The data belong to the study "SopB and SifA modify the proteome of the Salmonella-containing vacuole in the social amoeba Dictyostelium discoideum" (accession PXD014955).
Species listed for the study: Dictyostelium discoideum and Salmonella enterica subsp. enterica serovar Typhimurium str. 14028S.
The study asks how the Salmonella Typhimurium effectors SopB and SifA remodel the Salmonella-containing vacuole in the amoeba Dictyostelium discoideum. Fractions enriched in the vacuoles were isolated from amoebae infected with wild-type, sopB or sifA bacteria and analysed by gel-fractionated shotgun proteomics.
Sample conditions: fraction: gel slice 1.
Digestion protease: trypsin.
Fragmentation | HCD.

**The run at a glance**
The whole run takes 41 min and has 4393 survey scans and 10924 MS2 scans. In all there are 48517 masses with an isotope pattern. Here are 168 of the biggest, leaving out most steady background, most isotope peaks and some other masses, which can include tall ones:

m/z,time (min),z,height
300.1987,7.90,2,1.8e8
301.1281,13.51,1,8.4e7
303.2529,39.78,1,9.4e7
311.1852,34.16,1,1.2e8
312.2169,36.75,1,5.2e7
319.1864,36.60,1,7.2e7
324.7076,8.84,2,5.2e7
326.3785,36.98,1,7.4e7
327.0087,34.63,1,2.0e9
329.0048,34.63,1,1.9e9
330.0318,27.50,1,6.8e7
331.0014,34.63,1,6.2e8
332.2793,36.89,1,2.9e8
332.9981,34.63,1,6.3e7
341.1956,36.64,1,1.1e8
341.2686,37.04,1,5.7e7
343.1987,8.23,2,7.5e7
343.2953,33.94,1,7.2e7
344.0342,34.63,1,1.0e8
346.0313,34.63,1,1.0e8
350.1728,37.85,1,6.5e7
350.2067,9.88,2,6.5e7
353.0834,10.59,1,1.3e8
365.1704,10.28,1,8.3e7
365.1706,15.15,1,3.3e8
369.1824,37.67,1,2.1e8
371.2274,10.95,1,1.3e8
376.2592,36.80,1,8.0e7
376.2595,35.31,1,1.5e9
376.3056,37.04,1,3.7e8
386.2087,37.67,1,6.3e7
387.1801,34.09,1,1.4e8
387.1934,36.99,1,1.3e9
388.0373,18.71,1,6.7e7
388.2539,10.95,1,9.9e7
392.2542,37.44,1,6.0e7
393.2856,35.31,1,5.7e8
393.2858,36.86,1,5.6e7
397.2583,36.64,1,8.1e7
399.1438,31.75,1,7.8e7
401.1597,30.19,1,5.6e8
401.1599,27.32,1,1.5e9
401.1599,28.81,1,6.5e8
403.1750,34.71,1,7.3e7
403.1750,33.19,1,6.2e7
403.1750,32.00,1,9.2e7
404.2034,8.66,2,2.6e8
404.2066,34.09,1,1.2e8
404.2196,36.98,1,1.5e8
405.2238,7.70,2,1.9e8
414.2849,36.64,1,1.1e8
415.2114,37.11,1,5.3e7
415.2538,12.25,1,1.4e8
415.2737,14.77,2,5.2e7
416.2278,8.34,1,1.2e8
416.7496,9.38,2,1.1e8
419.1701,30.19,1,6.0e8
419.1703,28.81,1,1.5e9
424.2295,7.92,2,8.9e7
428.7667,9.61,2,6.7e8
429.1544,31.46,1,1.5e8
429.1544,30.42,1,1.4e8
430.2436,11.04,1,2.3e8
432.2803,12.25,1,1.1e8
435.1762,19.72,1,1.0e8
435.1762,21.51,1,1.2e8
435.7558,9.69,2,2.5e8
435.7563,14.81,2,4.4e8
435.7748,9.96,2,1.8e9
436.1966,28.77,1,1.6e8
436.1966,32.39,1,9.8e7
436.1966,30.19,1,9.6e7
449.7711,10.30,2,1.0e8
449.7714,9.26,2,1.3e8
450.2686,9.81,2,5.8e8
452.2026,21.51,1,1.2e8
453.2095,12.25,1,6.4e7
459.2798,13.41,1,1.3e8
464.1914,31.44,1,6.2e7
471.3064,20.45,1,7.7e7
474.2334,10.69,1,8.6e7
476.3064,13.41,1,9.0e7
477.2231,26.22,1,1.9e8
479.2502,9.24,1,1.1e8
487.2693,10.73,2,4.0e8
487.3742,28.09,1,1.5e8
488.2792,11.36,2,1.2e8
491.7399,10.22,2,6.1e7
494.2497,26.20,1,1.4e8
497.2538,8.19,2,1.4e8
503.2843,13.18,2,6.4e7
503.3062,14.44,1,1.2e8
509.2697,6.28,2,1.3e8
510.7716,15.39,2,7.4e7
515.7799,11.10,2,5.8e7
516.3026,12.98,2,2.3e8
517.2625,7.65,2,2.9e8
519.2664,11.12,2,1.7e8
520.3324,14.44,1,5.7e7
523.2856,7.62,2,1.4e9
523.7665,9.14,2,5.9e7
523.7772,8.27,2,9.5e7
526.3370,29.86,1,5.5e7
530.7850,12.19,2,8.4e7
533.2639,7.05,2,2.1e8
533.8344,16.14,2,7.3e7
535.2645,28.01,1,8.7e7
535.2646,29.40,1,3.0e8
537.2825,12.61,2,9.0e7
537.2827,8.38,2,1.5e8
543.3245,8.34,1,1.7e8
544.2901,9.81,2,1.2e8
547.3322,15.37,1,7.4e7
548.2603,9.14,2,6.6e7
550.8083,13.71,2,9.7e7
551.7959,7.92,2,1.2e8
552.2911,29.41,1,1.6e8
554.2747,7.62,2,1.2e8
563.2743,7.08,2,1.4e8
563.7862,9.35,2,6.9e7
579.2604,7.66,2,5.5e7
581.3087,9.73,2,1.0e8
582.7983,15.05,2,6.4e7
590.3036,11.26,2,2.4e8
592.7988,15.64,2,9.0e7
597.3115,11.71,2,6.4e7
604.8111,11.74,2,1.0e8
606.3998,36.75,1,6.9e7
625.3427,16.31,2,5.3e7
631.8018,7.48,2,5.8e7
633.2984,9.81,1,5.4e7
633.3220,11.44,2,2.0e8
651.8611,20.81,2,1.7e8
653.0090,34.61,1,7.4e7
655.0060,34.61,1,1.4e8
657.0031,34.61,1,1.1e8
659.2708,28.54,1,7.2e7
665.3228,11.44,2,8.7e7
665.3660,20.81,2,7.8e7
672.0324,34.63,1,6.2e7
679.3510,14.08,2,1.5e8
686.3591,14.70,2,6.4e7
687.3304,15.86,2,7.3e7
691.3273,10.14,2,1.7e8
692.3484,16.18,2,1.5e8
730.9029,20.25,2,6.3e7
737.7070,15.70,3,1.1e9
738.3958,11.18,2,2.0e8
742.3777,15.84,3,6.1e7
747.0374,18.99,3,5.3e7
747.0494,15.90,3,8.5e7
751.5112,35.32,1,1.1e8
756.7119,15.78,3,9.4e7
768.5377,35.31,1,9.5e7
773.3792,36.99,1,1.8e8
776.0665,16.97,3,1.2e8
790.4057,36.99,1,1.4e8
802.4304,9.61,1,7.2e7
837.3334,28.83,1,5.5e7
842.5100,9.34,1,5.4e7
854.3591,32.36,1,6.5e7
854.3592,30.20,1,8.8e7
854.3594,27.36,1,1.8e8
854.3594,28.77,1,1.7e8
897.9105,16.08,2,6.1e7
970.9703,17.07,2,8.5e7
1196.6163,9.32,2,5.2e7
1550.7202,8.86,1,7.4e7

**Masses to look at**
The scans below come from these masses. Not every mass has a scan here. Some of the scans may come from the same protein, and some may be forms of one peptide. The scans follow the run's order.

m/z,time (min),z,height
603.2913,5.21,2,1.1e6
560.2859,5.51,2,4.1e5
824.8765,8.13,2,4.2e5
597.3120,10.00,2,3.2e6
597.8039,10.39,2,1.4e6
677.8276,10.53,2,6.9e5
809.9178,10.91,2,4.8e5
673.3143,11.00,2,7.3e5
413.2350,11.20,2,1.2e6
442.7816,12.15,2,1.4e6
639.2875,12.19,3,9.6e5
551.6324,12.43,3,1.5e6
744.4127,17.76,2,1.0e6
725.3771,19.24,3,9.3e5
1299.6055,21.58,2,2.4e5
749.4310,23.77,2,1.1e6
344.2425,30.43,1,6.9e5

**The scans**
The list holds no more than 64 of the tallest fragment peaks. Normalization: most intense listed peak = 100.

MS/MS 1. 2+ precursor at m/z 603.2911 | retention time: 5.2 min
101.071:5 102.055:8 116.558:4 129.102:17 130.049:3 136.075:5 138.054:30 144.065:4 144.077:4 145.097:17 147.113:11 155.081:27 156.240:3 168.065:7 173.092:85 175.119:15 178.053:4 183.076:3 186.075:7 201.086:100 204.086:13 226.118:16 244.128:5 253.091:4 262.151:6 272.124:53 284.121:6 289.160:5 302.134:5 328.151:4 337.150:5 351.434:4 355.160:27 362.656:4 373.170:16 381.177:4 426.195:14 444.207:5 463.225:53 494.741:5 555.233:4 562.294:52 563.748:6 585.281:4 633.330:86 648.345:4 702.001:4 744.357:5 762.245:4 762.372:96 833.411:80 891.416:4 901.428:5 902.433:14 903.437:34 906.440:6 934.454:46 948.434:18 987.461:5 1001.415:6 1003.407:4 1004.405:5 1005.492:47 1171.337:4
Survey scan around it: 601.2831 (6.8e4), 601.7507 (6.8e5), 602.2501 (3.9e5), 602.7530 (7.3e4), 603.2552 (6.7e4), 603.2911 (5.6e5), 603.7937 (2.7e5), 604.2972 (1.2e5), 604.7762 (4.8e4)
Possible peptides:
- AEATAEAVSNSR 0.99
From: Delta 9 fatty acid desaturase (DDB_G0273105, Q556T4)
Fragment matches: [(102.055, "imm. E"), (173.092, "a2"), (175.119, "y1"), (183.076, "b2-18"), (201.086, "b2"), (244.128, "a3"), (262.151, "y2"), (272.124, "b3"), (284.121, "int. EAT-18"), (302.134, "int. EAT"), (355.160, "b4-18"), (373.170, "b4"), (426.195, "b5-18"), (444.207, "b5"), (463.225, "y4"), (494.741, "y10-17^2+"), (562.294, "y5"), (633.330, "y6"), (744.357, "y7-18"), (762.372, "y7"), (833.411, "y8"), (934.454, "y9"), (1005.492, "y10")]

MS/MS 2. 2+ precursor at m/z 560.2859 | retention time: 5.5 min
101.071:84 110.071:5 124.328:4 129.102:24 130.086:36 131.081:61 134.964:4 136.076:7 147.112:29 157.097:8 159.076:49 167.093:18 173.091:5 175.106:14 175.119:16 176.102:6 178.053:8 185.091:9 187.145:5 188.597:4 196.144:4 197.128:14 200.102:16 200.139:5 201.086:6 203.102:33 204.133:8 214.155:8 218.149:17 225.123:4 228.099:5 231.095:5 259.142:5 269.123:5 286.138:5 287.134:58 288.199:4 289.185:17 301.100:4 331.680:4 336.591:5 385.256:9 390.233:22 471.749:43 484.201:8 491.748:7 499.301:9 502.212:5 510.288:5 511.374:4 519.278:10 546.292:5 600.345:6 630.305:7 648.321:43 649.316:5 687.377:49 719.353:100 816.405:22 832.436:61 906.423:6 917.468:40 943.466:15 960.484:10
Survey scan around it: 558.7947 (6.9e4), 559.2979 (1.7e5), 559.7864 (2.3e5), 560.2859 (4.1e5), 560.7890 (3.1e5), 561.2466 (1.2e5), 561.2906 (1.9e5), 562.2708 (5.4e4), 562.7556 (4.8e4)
Possible peptides:
- TTTESTNPIR 0.99
From: Delta 9 fatty acid desaturase (DDB_G0273105, Q556T4)
Fragment matches: [(175.106, "a2"), (175.119, "y1"), (185.091, "b2-18"), (203.102, "b2"), (286.138, "b3-18"), (288.199, "y2"), (385.256, "y3"), (499.301, "y4"), (502.212, "b5-18"), (600.345, "y5"), (687.377, "y6"), (917.468, "y8")]
Probably co-isolated: SAQLAEETAAK, 2+, precursor 559.79. Ions: y1 147.112, b2 159.076, y2 218.149, b3 287.134, y3 289.185, y4 390.233, y5 519.278, y6 648.321, y7 719.353, y8 832.436

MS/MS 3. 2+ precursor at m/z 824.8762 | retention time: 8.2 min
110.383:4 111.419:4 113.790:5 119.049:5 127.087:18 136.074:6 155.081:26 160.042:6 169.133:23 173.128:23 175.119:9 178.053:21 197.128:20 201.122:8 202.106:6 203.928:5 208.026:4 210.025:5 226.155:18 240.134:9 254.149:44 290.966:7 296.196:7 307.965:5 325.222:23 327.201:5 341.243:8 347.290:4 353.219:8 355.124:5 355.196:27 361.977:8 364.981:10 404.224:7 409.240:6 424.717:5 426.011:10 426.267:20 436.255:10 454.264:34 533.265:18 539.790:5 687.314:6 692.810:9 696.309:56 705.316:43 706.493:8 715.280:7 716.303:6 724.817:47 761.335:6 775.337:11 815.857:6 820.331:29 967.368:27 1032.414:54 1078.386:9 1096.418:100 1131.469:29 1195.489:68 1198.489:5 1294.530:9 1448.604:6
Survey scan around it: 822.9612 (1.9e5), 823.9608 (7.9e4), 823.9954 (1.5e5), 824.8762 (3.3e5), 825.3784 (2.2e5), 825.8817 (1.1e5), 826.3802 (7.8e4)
Possible peptides:
- VTGPVVEM(ox)DGDEQTR 0.99
From: Isocitrate dehydrogenase [NADP], mitochondrial (idhM, Q75JR2)
Fragment matches: [(127.087, "int. GP-28"), (155.081, "int. GP"), (169.133, "int. PV-28"), (173.128, "a2"), (175.119, "y1"), (197.128, "int. PV"), (201.122, "b2"), (240.134, "b3-18"), (254.149, "int. GPV"), (296.196, "int. PVV"), (327.201, "a4"), (353.219, "int. GPVV"), (355.196, "b4"), (404.224, "y3"), (426.267, "a5"), (436.255, "b5-18"), (454.264, "b5"), (533.265, "y4"), (696.309, "y12^2+"), (705.316, "y6"), (716.303, "y13-17^2+"), (724.817, "y13^2+"), (775.337, "y14^2+"), (815.857, "precursor-18^2+"), (820.331, "y7"), (967.368, "y8"), (1032.414, "y9-64"), (1096.418, "y9"), (1195.489, "y10")]

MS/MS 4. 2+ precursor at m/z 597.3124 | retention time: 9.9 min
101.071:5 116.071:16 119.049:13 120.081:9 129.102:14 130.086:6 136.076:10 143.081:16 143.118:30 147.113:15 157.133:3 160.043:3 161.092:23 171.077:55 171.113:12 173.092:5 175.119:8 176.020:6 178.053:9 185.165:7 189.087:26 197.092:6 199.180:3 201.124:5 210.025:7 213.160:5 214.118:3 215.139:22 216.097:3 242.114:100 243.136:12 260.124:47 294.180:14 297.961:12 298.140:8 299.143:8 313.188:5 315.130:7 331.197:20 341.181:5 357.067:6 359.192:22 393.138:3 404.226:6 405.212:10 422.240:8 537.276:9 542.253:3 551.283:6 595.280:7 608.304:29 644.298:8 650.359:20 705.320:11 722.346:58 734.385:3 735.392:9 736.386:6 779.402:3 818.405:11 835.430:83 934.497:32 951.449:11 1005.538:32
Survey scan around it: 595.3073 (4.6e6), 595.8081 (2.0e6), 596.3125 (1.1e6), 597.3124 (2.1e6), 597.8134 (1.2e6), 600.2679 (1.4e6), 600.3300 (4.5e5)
Possible peptides:
- STAVLNGEQFK 0.99
From: Delta 9 fatty acid desaturase (DDB_G0273105, Q556T4)
Fragment matches: [(101.071, "imm. Q"), (120.081, "imm. F"), (129.102, "y1-18"), (130.086, "y1-17"), (143.118, "int. AV-28"), (147.113, "y1"), (161.092, "a2"), (171.077, "b2-18"), (171.113, "int. AV"), (173.092, "int. TA"), (185.165, "int. VL-28"), (189.087, "b2"), (213.160, "int. VL"), (242.114, "b3-18"), (260.124, "b3"), (294.180, "y2"), (315.130, "int. GEQ"), (331.197, "a4"), (341.181, "b4-18"), (359.192, "b4"), (405.212, "y3-17"), (422.240, "y3"), (551.283, "y4"), (608.304, "y5"), (705.320, "y6-17"), (722.346, "y6"), (818.405, "y7-17"), (835.430, "y7"), (934.497, "y8"), (1005.538, "y9")]

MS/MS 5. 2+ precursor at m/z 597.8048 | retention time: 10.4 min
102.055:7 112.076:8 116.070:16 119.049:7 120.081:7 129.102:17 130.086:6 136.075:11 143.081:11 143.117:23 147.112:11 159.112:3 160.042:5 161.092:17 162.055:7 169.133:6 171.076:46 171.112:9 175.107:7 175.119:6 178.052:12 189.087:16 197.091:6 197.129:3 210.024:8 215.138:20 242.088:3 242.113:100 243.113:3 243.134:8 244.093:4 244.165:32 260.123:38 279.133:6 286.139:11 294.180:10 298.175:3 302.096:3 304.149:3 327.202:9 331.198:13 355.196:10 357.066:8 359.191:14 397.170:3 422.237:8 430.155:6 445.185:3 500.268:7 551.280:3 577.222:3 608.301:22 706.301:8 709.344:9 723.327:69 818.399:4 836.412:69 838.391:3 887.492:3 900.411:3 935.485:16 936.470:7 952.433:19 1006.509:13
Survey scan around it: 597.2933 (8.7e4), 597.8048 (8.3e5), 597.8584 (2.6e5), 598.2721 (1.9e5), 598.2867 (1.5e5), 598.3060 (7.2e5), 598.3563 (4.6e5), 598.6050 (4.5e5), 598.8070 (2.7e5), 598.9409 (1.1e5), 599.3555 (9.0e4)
Relative to scan 4, the neutral mass is about 0.98 Da heavier. The peaks in common include scan 4's b2, b3, b4, y1, y2, y3, y4 and y5. Shifted by that mass: scan 4's y6 to 723.327, y7 to 836.412, y8 to 935.485, y9 to 1006.509.
Possible peptides:
- STAVLN(deam)GEQFK 0.99
From: Delta 9 fatty acid desaturase (DDB_G0273105, Q556T4)
Fragment matches: [(102.055, "imm. E"), (120.081, "imm. F"), (129.102, "y1-18"), (130.086, "y1-17"), (143.117, "int. AV-28"), (147.112, "y1"), (161.092, "a2"), (171.076, "b2-18"), (171.112, "int. AV"), (189.087, "b2"), (242.113, "b3-18"), (260.123, "b3"), (286.139, "int. LN(deam)G"), (294.180, "y2"), (302.096, "int. N(deam)GE"), (331.198, "a4"), (359.191, "b4"), (422.237, "y3"), (430.155, "int. N(deam)GEQ"), (551.280, "y4"), (608.301, "y5"), (706.301, "y6-17"), (723.327, "y6"), (818.399, "y7-18"), (836.412, "y7"), (935.485, "y8"), (1006.509, "y9")]

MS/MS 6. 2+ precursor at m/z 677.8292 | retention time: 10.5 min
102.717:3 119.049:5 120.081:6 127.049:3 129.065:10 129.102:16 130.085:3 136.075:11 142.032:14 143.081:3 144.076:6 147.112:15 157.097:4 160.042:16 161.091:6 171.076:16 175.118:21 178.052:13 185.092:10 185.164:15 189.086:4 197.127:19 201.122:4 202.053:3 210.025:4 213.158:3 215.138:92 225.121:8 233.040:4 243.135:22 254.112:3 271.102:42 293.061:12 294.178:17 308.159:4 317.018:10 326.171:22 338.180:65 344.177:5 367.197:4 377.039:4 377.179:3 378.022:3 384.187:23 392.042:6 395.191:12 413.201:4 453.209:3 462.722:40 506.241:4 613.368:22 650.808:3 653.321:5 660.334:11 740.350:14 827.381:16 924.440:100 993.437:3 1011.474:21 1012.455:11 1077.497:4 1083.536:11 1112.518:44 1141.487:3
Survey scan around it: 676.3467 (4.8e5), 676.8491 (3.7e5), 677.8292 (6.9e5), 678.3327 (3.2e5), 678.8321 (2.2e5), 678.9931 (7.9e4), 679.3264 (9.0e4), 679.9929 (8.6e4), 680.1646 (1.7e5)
Possible peptides:
- EITSPSSSIDYR 0.99
From: Uncharacterized protein (DDB_G0290205, Q54GE7)
Fragment matches: [(136.075, "imm. Y"), (157.097, "int. SP-28"), (161.091, "int. TS-28"), (171.076, "int. TS-18"), (175.118, "y1"), (185.092, "int. SP"), (189.086, "int. TS"), (201.122, "int. SI"), (215.138, "a2"), (225.121, "b2-18"), (243.135, "b2"), (326.171, "b3-18"), (338.180, "y2"), (344.177, "b3"), (413.201, "b4-18"), (453.209, "y3"), (462.722, "y8^2+"), (506.241, "y9^2+"), (653.321, "y5"), (740.350, "y6"), (827.381, "y7"), (924.440, "y8"), (1011.474, "y9"), (1112.518, "y10")]

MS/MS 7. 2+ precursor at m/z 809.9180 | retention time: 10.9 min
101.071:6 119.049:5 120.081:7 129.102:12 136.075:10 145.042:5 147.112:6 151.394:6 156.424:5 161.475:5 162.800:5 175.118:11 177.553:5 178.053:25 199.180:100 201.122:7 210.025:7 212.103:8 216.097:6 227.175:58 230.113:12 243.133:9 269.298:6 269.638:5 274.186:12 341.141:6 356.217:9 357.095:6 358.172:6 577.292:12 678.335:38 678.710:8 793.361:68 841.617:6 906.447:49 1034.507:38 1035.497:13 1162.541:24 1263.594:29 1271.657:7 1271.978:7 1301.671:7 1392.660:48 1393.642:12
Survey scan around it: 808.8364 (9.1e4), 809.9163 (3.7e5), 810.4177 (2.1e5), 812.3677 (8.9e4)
Possible peptides:
- IIETQQLDTSSEVR 0.99
From: Myosin heavy chain kinase A (mhkA, P42527)
Fragment matches: [(101.071, "imm. Q"), (175.118, "y1"), (199.180, "a2"), (212.103, "int. TQ-18"), (227.175, "b2"), (230.113, "int. TQ"), (243.133, "int. IE"), (274.186, "y2"), (356.217, "b3"), (358.172, "int. TQQ"), (577.292, "y5"), (678.335, "y6"), (793.361, "y7"), (906.447, "y8"), (1034.507, "y9"), (1392.660, "y12")]

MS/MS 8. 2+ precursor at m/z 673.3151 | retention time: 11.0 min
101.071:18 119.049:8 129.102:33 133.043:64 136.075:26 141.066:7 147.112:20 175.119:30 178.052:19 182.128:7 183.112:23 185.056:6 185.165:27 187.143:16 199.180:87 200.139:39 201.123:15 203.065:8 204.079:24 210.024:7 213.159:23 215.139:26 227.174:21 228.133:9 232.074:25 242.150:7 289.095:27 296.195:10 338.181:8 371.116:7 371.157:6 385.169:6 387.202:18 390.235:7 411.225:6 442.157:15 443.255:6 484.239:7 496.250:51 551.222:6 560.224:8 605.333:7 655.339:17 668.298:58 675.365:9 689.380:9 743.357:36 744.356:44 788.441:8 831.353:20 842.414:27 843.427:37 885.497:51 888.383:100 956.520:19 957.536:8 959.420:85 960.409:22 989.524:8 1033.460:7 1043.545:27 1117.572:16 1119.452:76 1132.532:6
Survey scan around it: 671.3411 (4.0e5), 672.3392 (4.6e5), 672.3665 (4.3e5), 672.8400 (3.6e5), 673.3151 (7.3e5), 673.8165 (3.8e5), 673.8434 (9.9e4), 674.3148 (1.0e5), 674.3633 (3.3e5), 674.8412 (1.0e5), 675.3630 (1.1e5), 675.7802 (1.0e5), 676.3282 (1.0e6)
Possible peptides:
- LLC(cam)AGYGDGTYR 0.99
From: Myosin heavy chain kinase A (mhkA, P42527)
Fragment matches: [(133.043, "imm. C(cam)"), (136.075, "imm. Y"), (175.119, "y1"), (199.180, "a2"), (204.079, "int. C(cam)A-28"), (227.174, "b2"), (232.074, "int. C(cam)A"), (289.095, "int. C(cam)AG"), (338.181, "y2"), (387.202, "b3"), (496.250, "y4"), (551.222, "y10-18^2+"), (560.224, "y10^2+"), (668.298, "y6"), (831.353, "y7"), (888.383, "y8"), (959.420, "y9"), (1119.452, "y10")]

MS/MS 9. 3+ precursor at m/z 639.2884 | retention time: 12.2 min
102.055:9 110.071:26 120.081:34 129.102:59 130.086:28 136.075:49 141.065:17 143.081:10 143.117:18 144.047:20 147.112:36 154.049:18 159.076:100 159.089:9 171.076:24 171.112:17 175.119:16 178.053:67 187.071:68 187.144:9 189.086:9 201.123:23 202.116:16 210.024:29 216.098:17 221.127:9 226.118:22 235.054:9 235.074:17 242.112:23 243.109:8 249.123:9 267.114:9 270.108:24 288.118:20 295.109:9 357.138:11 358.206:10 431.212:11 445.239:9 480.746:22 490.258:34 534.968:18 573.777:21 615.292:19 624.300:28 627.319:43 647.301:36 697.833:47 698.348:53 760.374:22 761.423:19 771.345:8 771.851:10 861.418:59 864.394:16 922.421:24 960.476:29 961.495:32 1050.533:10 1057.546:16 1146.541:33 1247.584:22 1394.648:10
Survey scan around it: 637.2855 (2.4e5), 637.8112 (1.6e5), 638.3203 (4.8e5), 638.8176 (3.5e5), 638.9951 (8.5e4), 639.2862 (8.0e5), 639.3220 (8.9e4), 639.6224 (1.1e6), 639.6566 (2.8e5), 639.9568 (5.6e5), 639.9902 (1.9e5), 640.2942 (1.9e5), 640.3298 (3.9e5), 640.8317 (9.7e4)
Possible peptides:
- DATSM(ox)FTGEVYAHSNAAK 0.99
From: Delta 9 fatty acid desaturase (DDB_G0273105, Q556T4)
Fragment matches: [(102.055, "imm. E"), (110.071, "imm. H"), (120.081, "imm. F"), (129.102, "y1-18"), (130.086, "y1-17"), (136.075, "imm. Y"), (143.081, "int. AA"), (147.112, "y1"), (159.076, "a2"), (171.076, "int. TS-18"), (187.071, "b2"), (189.086, "int. TS"), (201.123, "y2-17"), (202.116, "y4^2+"), (221.127, "int. FT-28"), (235.074, "int. SM(ox)"), (249.123, "int. FT"), (267.114, "int. M(ox)F-28"), (270.108, "b3-18"), (288.118, "b3"), (295.109, "int. M(ox)F"), (357.138, "b4-18"), (431.212, "y8^2+"), (480.746, "y9^2+"), (490.258, "y5"), (573.777, "y11^2+"), (615.292, "y12-18^2+"), (624.300, "y12^2+"), (627.319, "y6"), (697.833, "y13^2+"), (698.348, "y7"), (771.345, "y14^2+"), (771.851, "y14^2+ iso1"), (861.418, "y8"), (960.476, "y9"), (1146.541, "y11"), (1247.584, "y12"), (1394.648, "y13")]

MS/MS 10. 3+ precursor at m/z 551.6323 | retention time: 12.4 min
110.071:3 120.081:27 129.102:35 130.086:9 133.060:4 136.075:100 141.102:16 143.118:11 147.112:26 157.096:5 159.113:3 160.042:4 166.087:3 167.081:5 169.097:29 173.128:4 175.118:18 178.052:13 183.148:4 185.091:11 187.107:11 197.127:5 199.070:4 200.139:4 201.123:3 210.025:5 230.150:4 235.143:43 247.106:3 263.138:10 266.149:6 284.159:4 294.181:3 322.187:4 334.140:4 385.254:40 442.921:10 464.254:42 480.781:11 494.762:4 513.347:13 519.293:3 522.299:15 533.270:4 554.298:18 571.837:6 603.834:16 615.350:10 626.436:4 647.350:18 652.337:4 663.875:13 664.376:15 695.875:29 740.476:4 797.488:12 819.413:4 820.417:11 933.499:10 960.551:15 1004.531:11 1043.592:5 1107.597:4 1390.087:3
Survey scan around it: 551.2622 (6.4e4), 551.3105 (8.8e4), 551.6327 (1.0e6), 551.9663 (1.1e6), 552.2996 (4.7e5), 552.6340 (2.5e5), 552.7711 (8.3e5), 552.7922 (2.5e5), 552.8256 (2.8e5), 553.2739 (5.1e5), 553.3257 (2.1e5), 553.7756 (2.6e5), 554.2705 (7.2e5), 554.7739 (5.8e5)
Possible peptides:
- VYPSVM(ox)YGNIKPIR 0.99
From: Delta 9 fatty acid desaturase (DDB_G0273105, Q556T4)
Fragment matches: [(136.075, "imm. Y"), (157.096, "int. PS-28"), (159.113, "int. SV-28"), (167.081, "int. PS-18"), (169.097, "int. SV-18"), (175.118, "y1"), (185.091, "int. PS"), (187.107, "int. SV"), (235.143, "a2"), (263.138, "b2"), (266.149, "int. PSV-18"), (284.159, "int. PSV"), (334.140, "int. SVM(ox)"), (385.254, "y3"), (464.254, "y12^3+"), (480.781, "y8^2+"), (513.347, "y4"), (522.299, "y9-64^2+"), (554.298, "y9^2+"), (571.837, "y10-64^2+"), (603.834, "y10^2+"), (615.350, "y11-64^2+"), (626.436, "y5"), (647.350, "y11^2+"), (663.875, "y12-64^2+"), (664.376, "y12-64^2+ iso1"), (695.875, "y12^2+"), (740.476, "y6"), (797.488, "y7"), (960.551, "y8"), (1043.592, "y9-64"), (1107.597, "y9")]

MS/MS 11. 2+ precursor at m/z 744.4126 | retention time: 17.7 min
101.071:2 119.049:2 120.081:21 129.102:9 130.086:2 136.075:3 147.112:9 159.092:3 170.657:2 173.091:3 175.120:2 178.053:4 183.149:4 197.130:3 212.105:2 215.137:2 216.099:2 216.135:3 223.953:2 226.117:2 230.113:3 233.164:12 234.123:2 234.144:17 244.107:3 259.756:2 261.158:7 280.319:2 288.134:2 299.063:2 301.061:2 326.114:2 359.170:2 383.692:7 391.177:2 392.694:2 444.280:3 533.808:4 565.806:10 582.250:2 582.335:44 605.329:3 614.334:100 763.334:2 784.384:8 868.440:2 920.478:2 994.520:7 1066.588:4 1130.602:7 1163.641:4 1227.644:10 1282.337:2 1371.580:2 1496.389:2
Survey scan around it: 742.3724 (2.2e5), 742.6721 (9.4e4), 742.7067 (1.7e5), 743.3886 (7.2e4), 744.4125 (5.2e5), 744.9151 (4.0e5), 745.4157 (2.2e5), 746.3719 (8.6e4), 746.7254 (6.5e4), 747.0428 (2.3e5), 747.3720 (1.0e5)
Possible peptides:
- LFPPIEM(ox)ISPISK 0.99
From: Myosin heavy chain kinase A (mhkA, P42527)
Fragment matches: [(120.081, "imm. F"), (129.102, "y1-18"), (130.086, "y1-17"), (147.112, "y1"), (216.135, "y2-18"), (233.164, "a2"), (234.144, "y2"), (261.158, "b2"), (444.280, "y4"), (533.808, "y10-64^2+"), (565.806, "y10^2+"), (582.335, "y11-64^2+"), (605.329, "y11-18^2+"), (614.334, "y11^2+"), (920.478, "y8"), (1130.602, "y10"), (1227.644, "y11")]

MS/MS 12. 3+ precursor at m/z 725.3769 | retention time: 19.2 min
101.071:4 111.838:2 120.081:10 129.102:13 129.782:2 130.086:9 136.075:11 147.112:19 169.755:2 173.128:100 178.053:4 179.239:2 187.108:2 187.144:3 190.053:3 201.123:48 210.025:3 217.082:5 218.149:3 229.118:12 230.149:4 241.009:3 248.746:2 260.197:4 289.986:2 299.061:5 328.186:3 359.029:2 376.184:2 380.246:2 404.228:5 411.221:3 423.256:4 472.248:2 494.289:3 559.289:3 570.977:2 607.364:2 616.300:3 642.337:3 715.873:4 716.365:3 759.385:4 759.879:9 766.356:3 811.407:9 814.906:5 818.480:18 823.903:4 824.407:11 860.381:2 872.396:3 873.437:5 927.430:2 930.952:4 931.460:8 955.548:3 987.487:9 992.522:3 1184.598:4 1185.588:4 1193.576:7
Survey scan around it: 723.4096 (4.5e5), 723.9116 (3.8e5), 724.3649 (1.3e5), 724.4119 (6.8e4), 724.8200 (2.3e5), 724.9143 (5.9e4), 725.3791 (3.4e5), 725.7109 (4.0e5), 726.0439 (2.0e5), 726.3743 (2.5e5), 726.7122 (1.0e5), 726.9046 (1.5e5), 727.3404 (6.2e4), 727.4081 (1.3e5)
Possible peptides:
- TVLDVESFVNDHPGGLAYIK 0.99
From: Delta 9 fatty acid desaturase (DDB_G0273105, Q556T4)
Fragment matches: [(120.081, "imm. F"), (129.102, "y1-18"), (130.086, "y1-17"), (136.075, "imm. Y"), (147.112, "y1"), (173.128, "a2"), (201.123, "b2"), (217.082, "int. ES"), (229.118, "int. LD"), (260.197, "y2"), (328.186, "int. VLD"), (411.221, "b4-18"), (423.256, "y3"), (494.289, "y4"), (642.337, "y12^2+"), (715.873, "y13^2+"), (759.385, "y14^2+"), (814.906, "y15-18^2+"), (818.480, "y8"), (823.903, "y15^2+"), (873.437, "y16^2+"), (930.952, "y17^2+"), (955.548, "y9"), (987.487, "y18^2+"), (1184.598, "y11")]

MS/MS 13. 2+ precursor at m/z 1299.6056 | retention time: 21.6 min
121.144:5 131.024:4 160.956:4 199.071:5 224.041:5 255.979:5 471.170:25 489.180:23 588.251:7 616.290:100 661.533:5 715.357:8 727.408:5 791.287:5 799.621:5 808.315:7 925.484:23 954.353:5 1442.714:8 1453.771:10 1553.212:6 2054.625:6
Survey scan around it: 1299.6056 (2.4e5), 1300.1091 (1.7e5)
Possible peptides:
- SENFSNEIFSPFDSAPLVPDQEK selected as M+1 0.60
From: Delta 9 fatty acid desaturase (DDB_G0273105, Q556T4), if the peptide is right
Fragment matches: [(199.071, "b2-18"), (616.290, "y5"), (715.357, "y6"), (791.287, "b7-17"), (808.315, "b7"), (925.484, "y8"), (1442.714, "y13")]

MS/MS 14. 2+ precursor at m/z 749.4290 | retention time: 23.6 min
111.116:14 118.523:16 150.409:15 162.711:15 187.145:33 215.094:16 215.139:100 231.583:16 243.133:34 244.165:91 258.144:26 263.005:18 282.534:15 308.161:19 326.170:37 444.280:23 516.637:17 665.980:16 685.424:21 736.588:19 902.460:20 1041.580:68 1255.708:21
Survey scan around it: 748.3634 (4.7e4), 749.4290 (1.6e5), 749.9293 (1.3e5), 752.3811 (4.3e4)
Possible peptides:
- ELTIDQILQSLPK 0.90
From: Delta 9 fatty acid desaturase (DDB_G0273105, Q556T4)
Fragment matches: [(215.139, "a2"), (243.133, "b2"), (244.165, "y2"), (326.170, "b3-18"), (444.280, "y4"), (685.424, "y6"), (1041.580, "y9"), (1255.708, "y11")]

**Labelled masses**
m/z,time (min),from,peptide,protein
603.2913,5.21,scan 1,AEATAEAVSNSR,Delta 9 fatty acid desaturase (Q556T4)
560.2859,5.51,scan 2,TTTESTNPIR,Delta 9 fatty acid desaturase (Q556T4)
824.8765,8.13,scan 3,VTGPVVEM(ox)DGDEQTR,idhM
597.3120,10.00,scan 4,STAVLNGEQFK,Delta 9 fatty acid desaturase (Q556T4)
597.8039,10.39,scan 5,STAVLN(deam)GEQFK,Delta 9 fatty acid desaturase (Q556T4)
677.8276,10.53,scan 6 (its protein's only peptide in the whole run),EITSPSSSIDYR,Uncharacterized protein (Q54GE7) (rests on one peptide)
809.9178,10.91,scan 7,IIETQQLDTSSEVR,mhkA
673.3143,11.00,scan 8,LLC(cam)AGYGDGTYR,mhkA
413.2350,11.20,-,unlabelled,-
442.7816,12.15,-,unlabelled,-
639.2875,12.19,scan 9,DATSM(ox)FTGEVYAHSNAAK,Delta 9 fatty acid desaturase (Q556T4)
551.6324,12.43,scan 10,VYPSVM(ox)YGNIKPIR,Delta 9 fatty acid desaturase (Q556T4)
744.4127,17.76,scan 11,LFPPIEM(ox)ISPISK,mhkA
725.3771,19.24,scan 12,TVLDVESFVNDHPGGLAYIK,Delta 9 fatty acid desaturase (Q556T4)
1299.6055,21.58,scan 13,SENFSNEIFSPFDSAPLVPDQEK selected as M+1 (uncertain),"Delta 9 fatty acid desaturase (Q556T4), if the peptide is right"
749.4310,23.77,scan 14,ELTIDQILQSLPK,Delta 9 fatty acid desaturase (Q556T4)
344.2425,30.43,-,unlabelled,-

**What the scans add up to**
- Scans 1, 2, 4, 5, 9, 10, 12 and 14: 7 peptides of Delta 9 fatty acid desaturase (DDB_G0273105, Q556T4). These scans cover residues 13-26, 35-47, 146-156, 161-170, 380-391, 724-743 and 749-766 of its 786 residues. Scan 13 may belong here too.
- Scans 7, 8 and 11: 3 peptides of Myosin heavy chain kinase A (mhkA, P42527). These scans cover residues 308-321, 616-628 and 883-894 of its 1146 residues.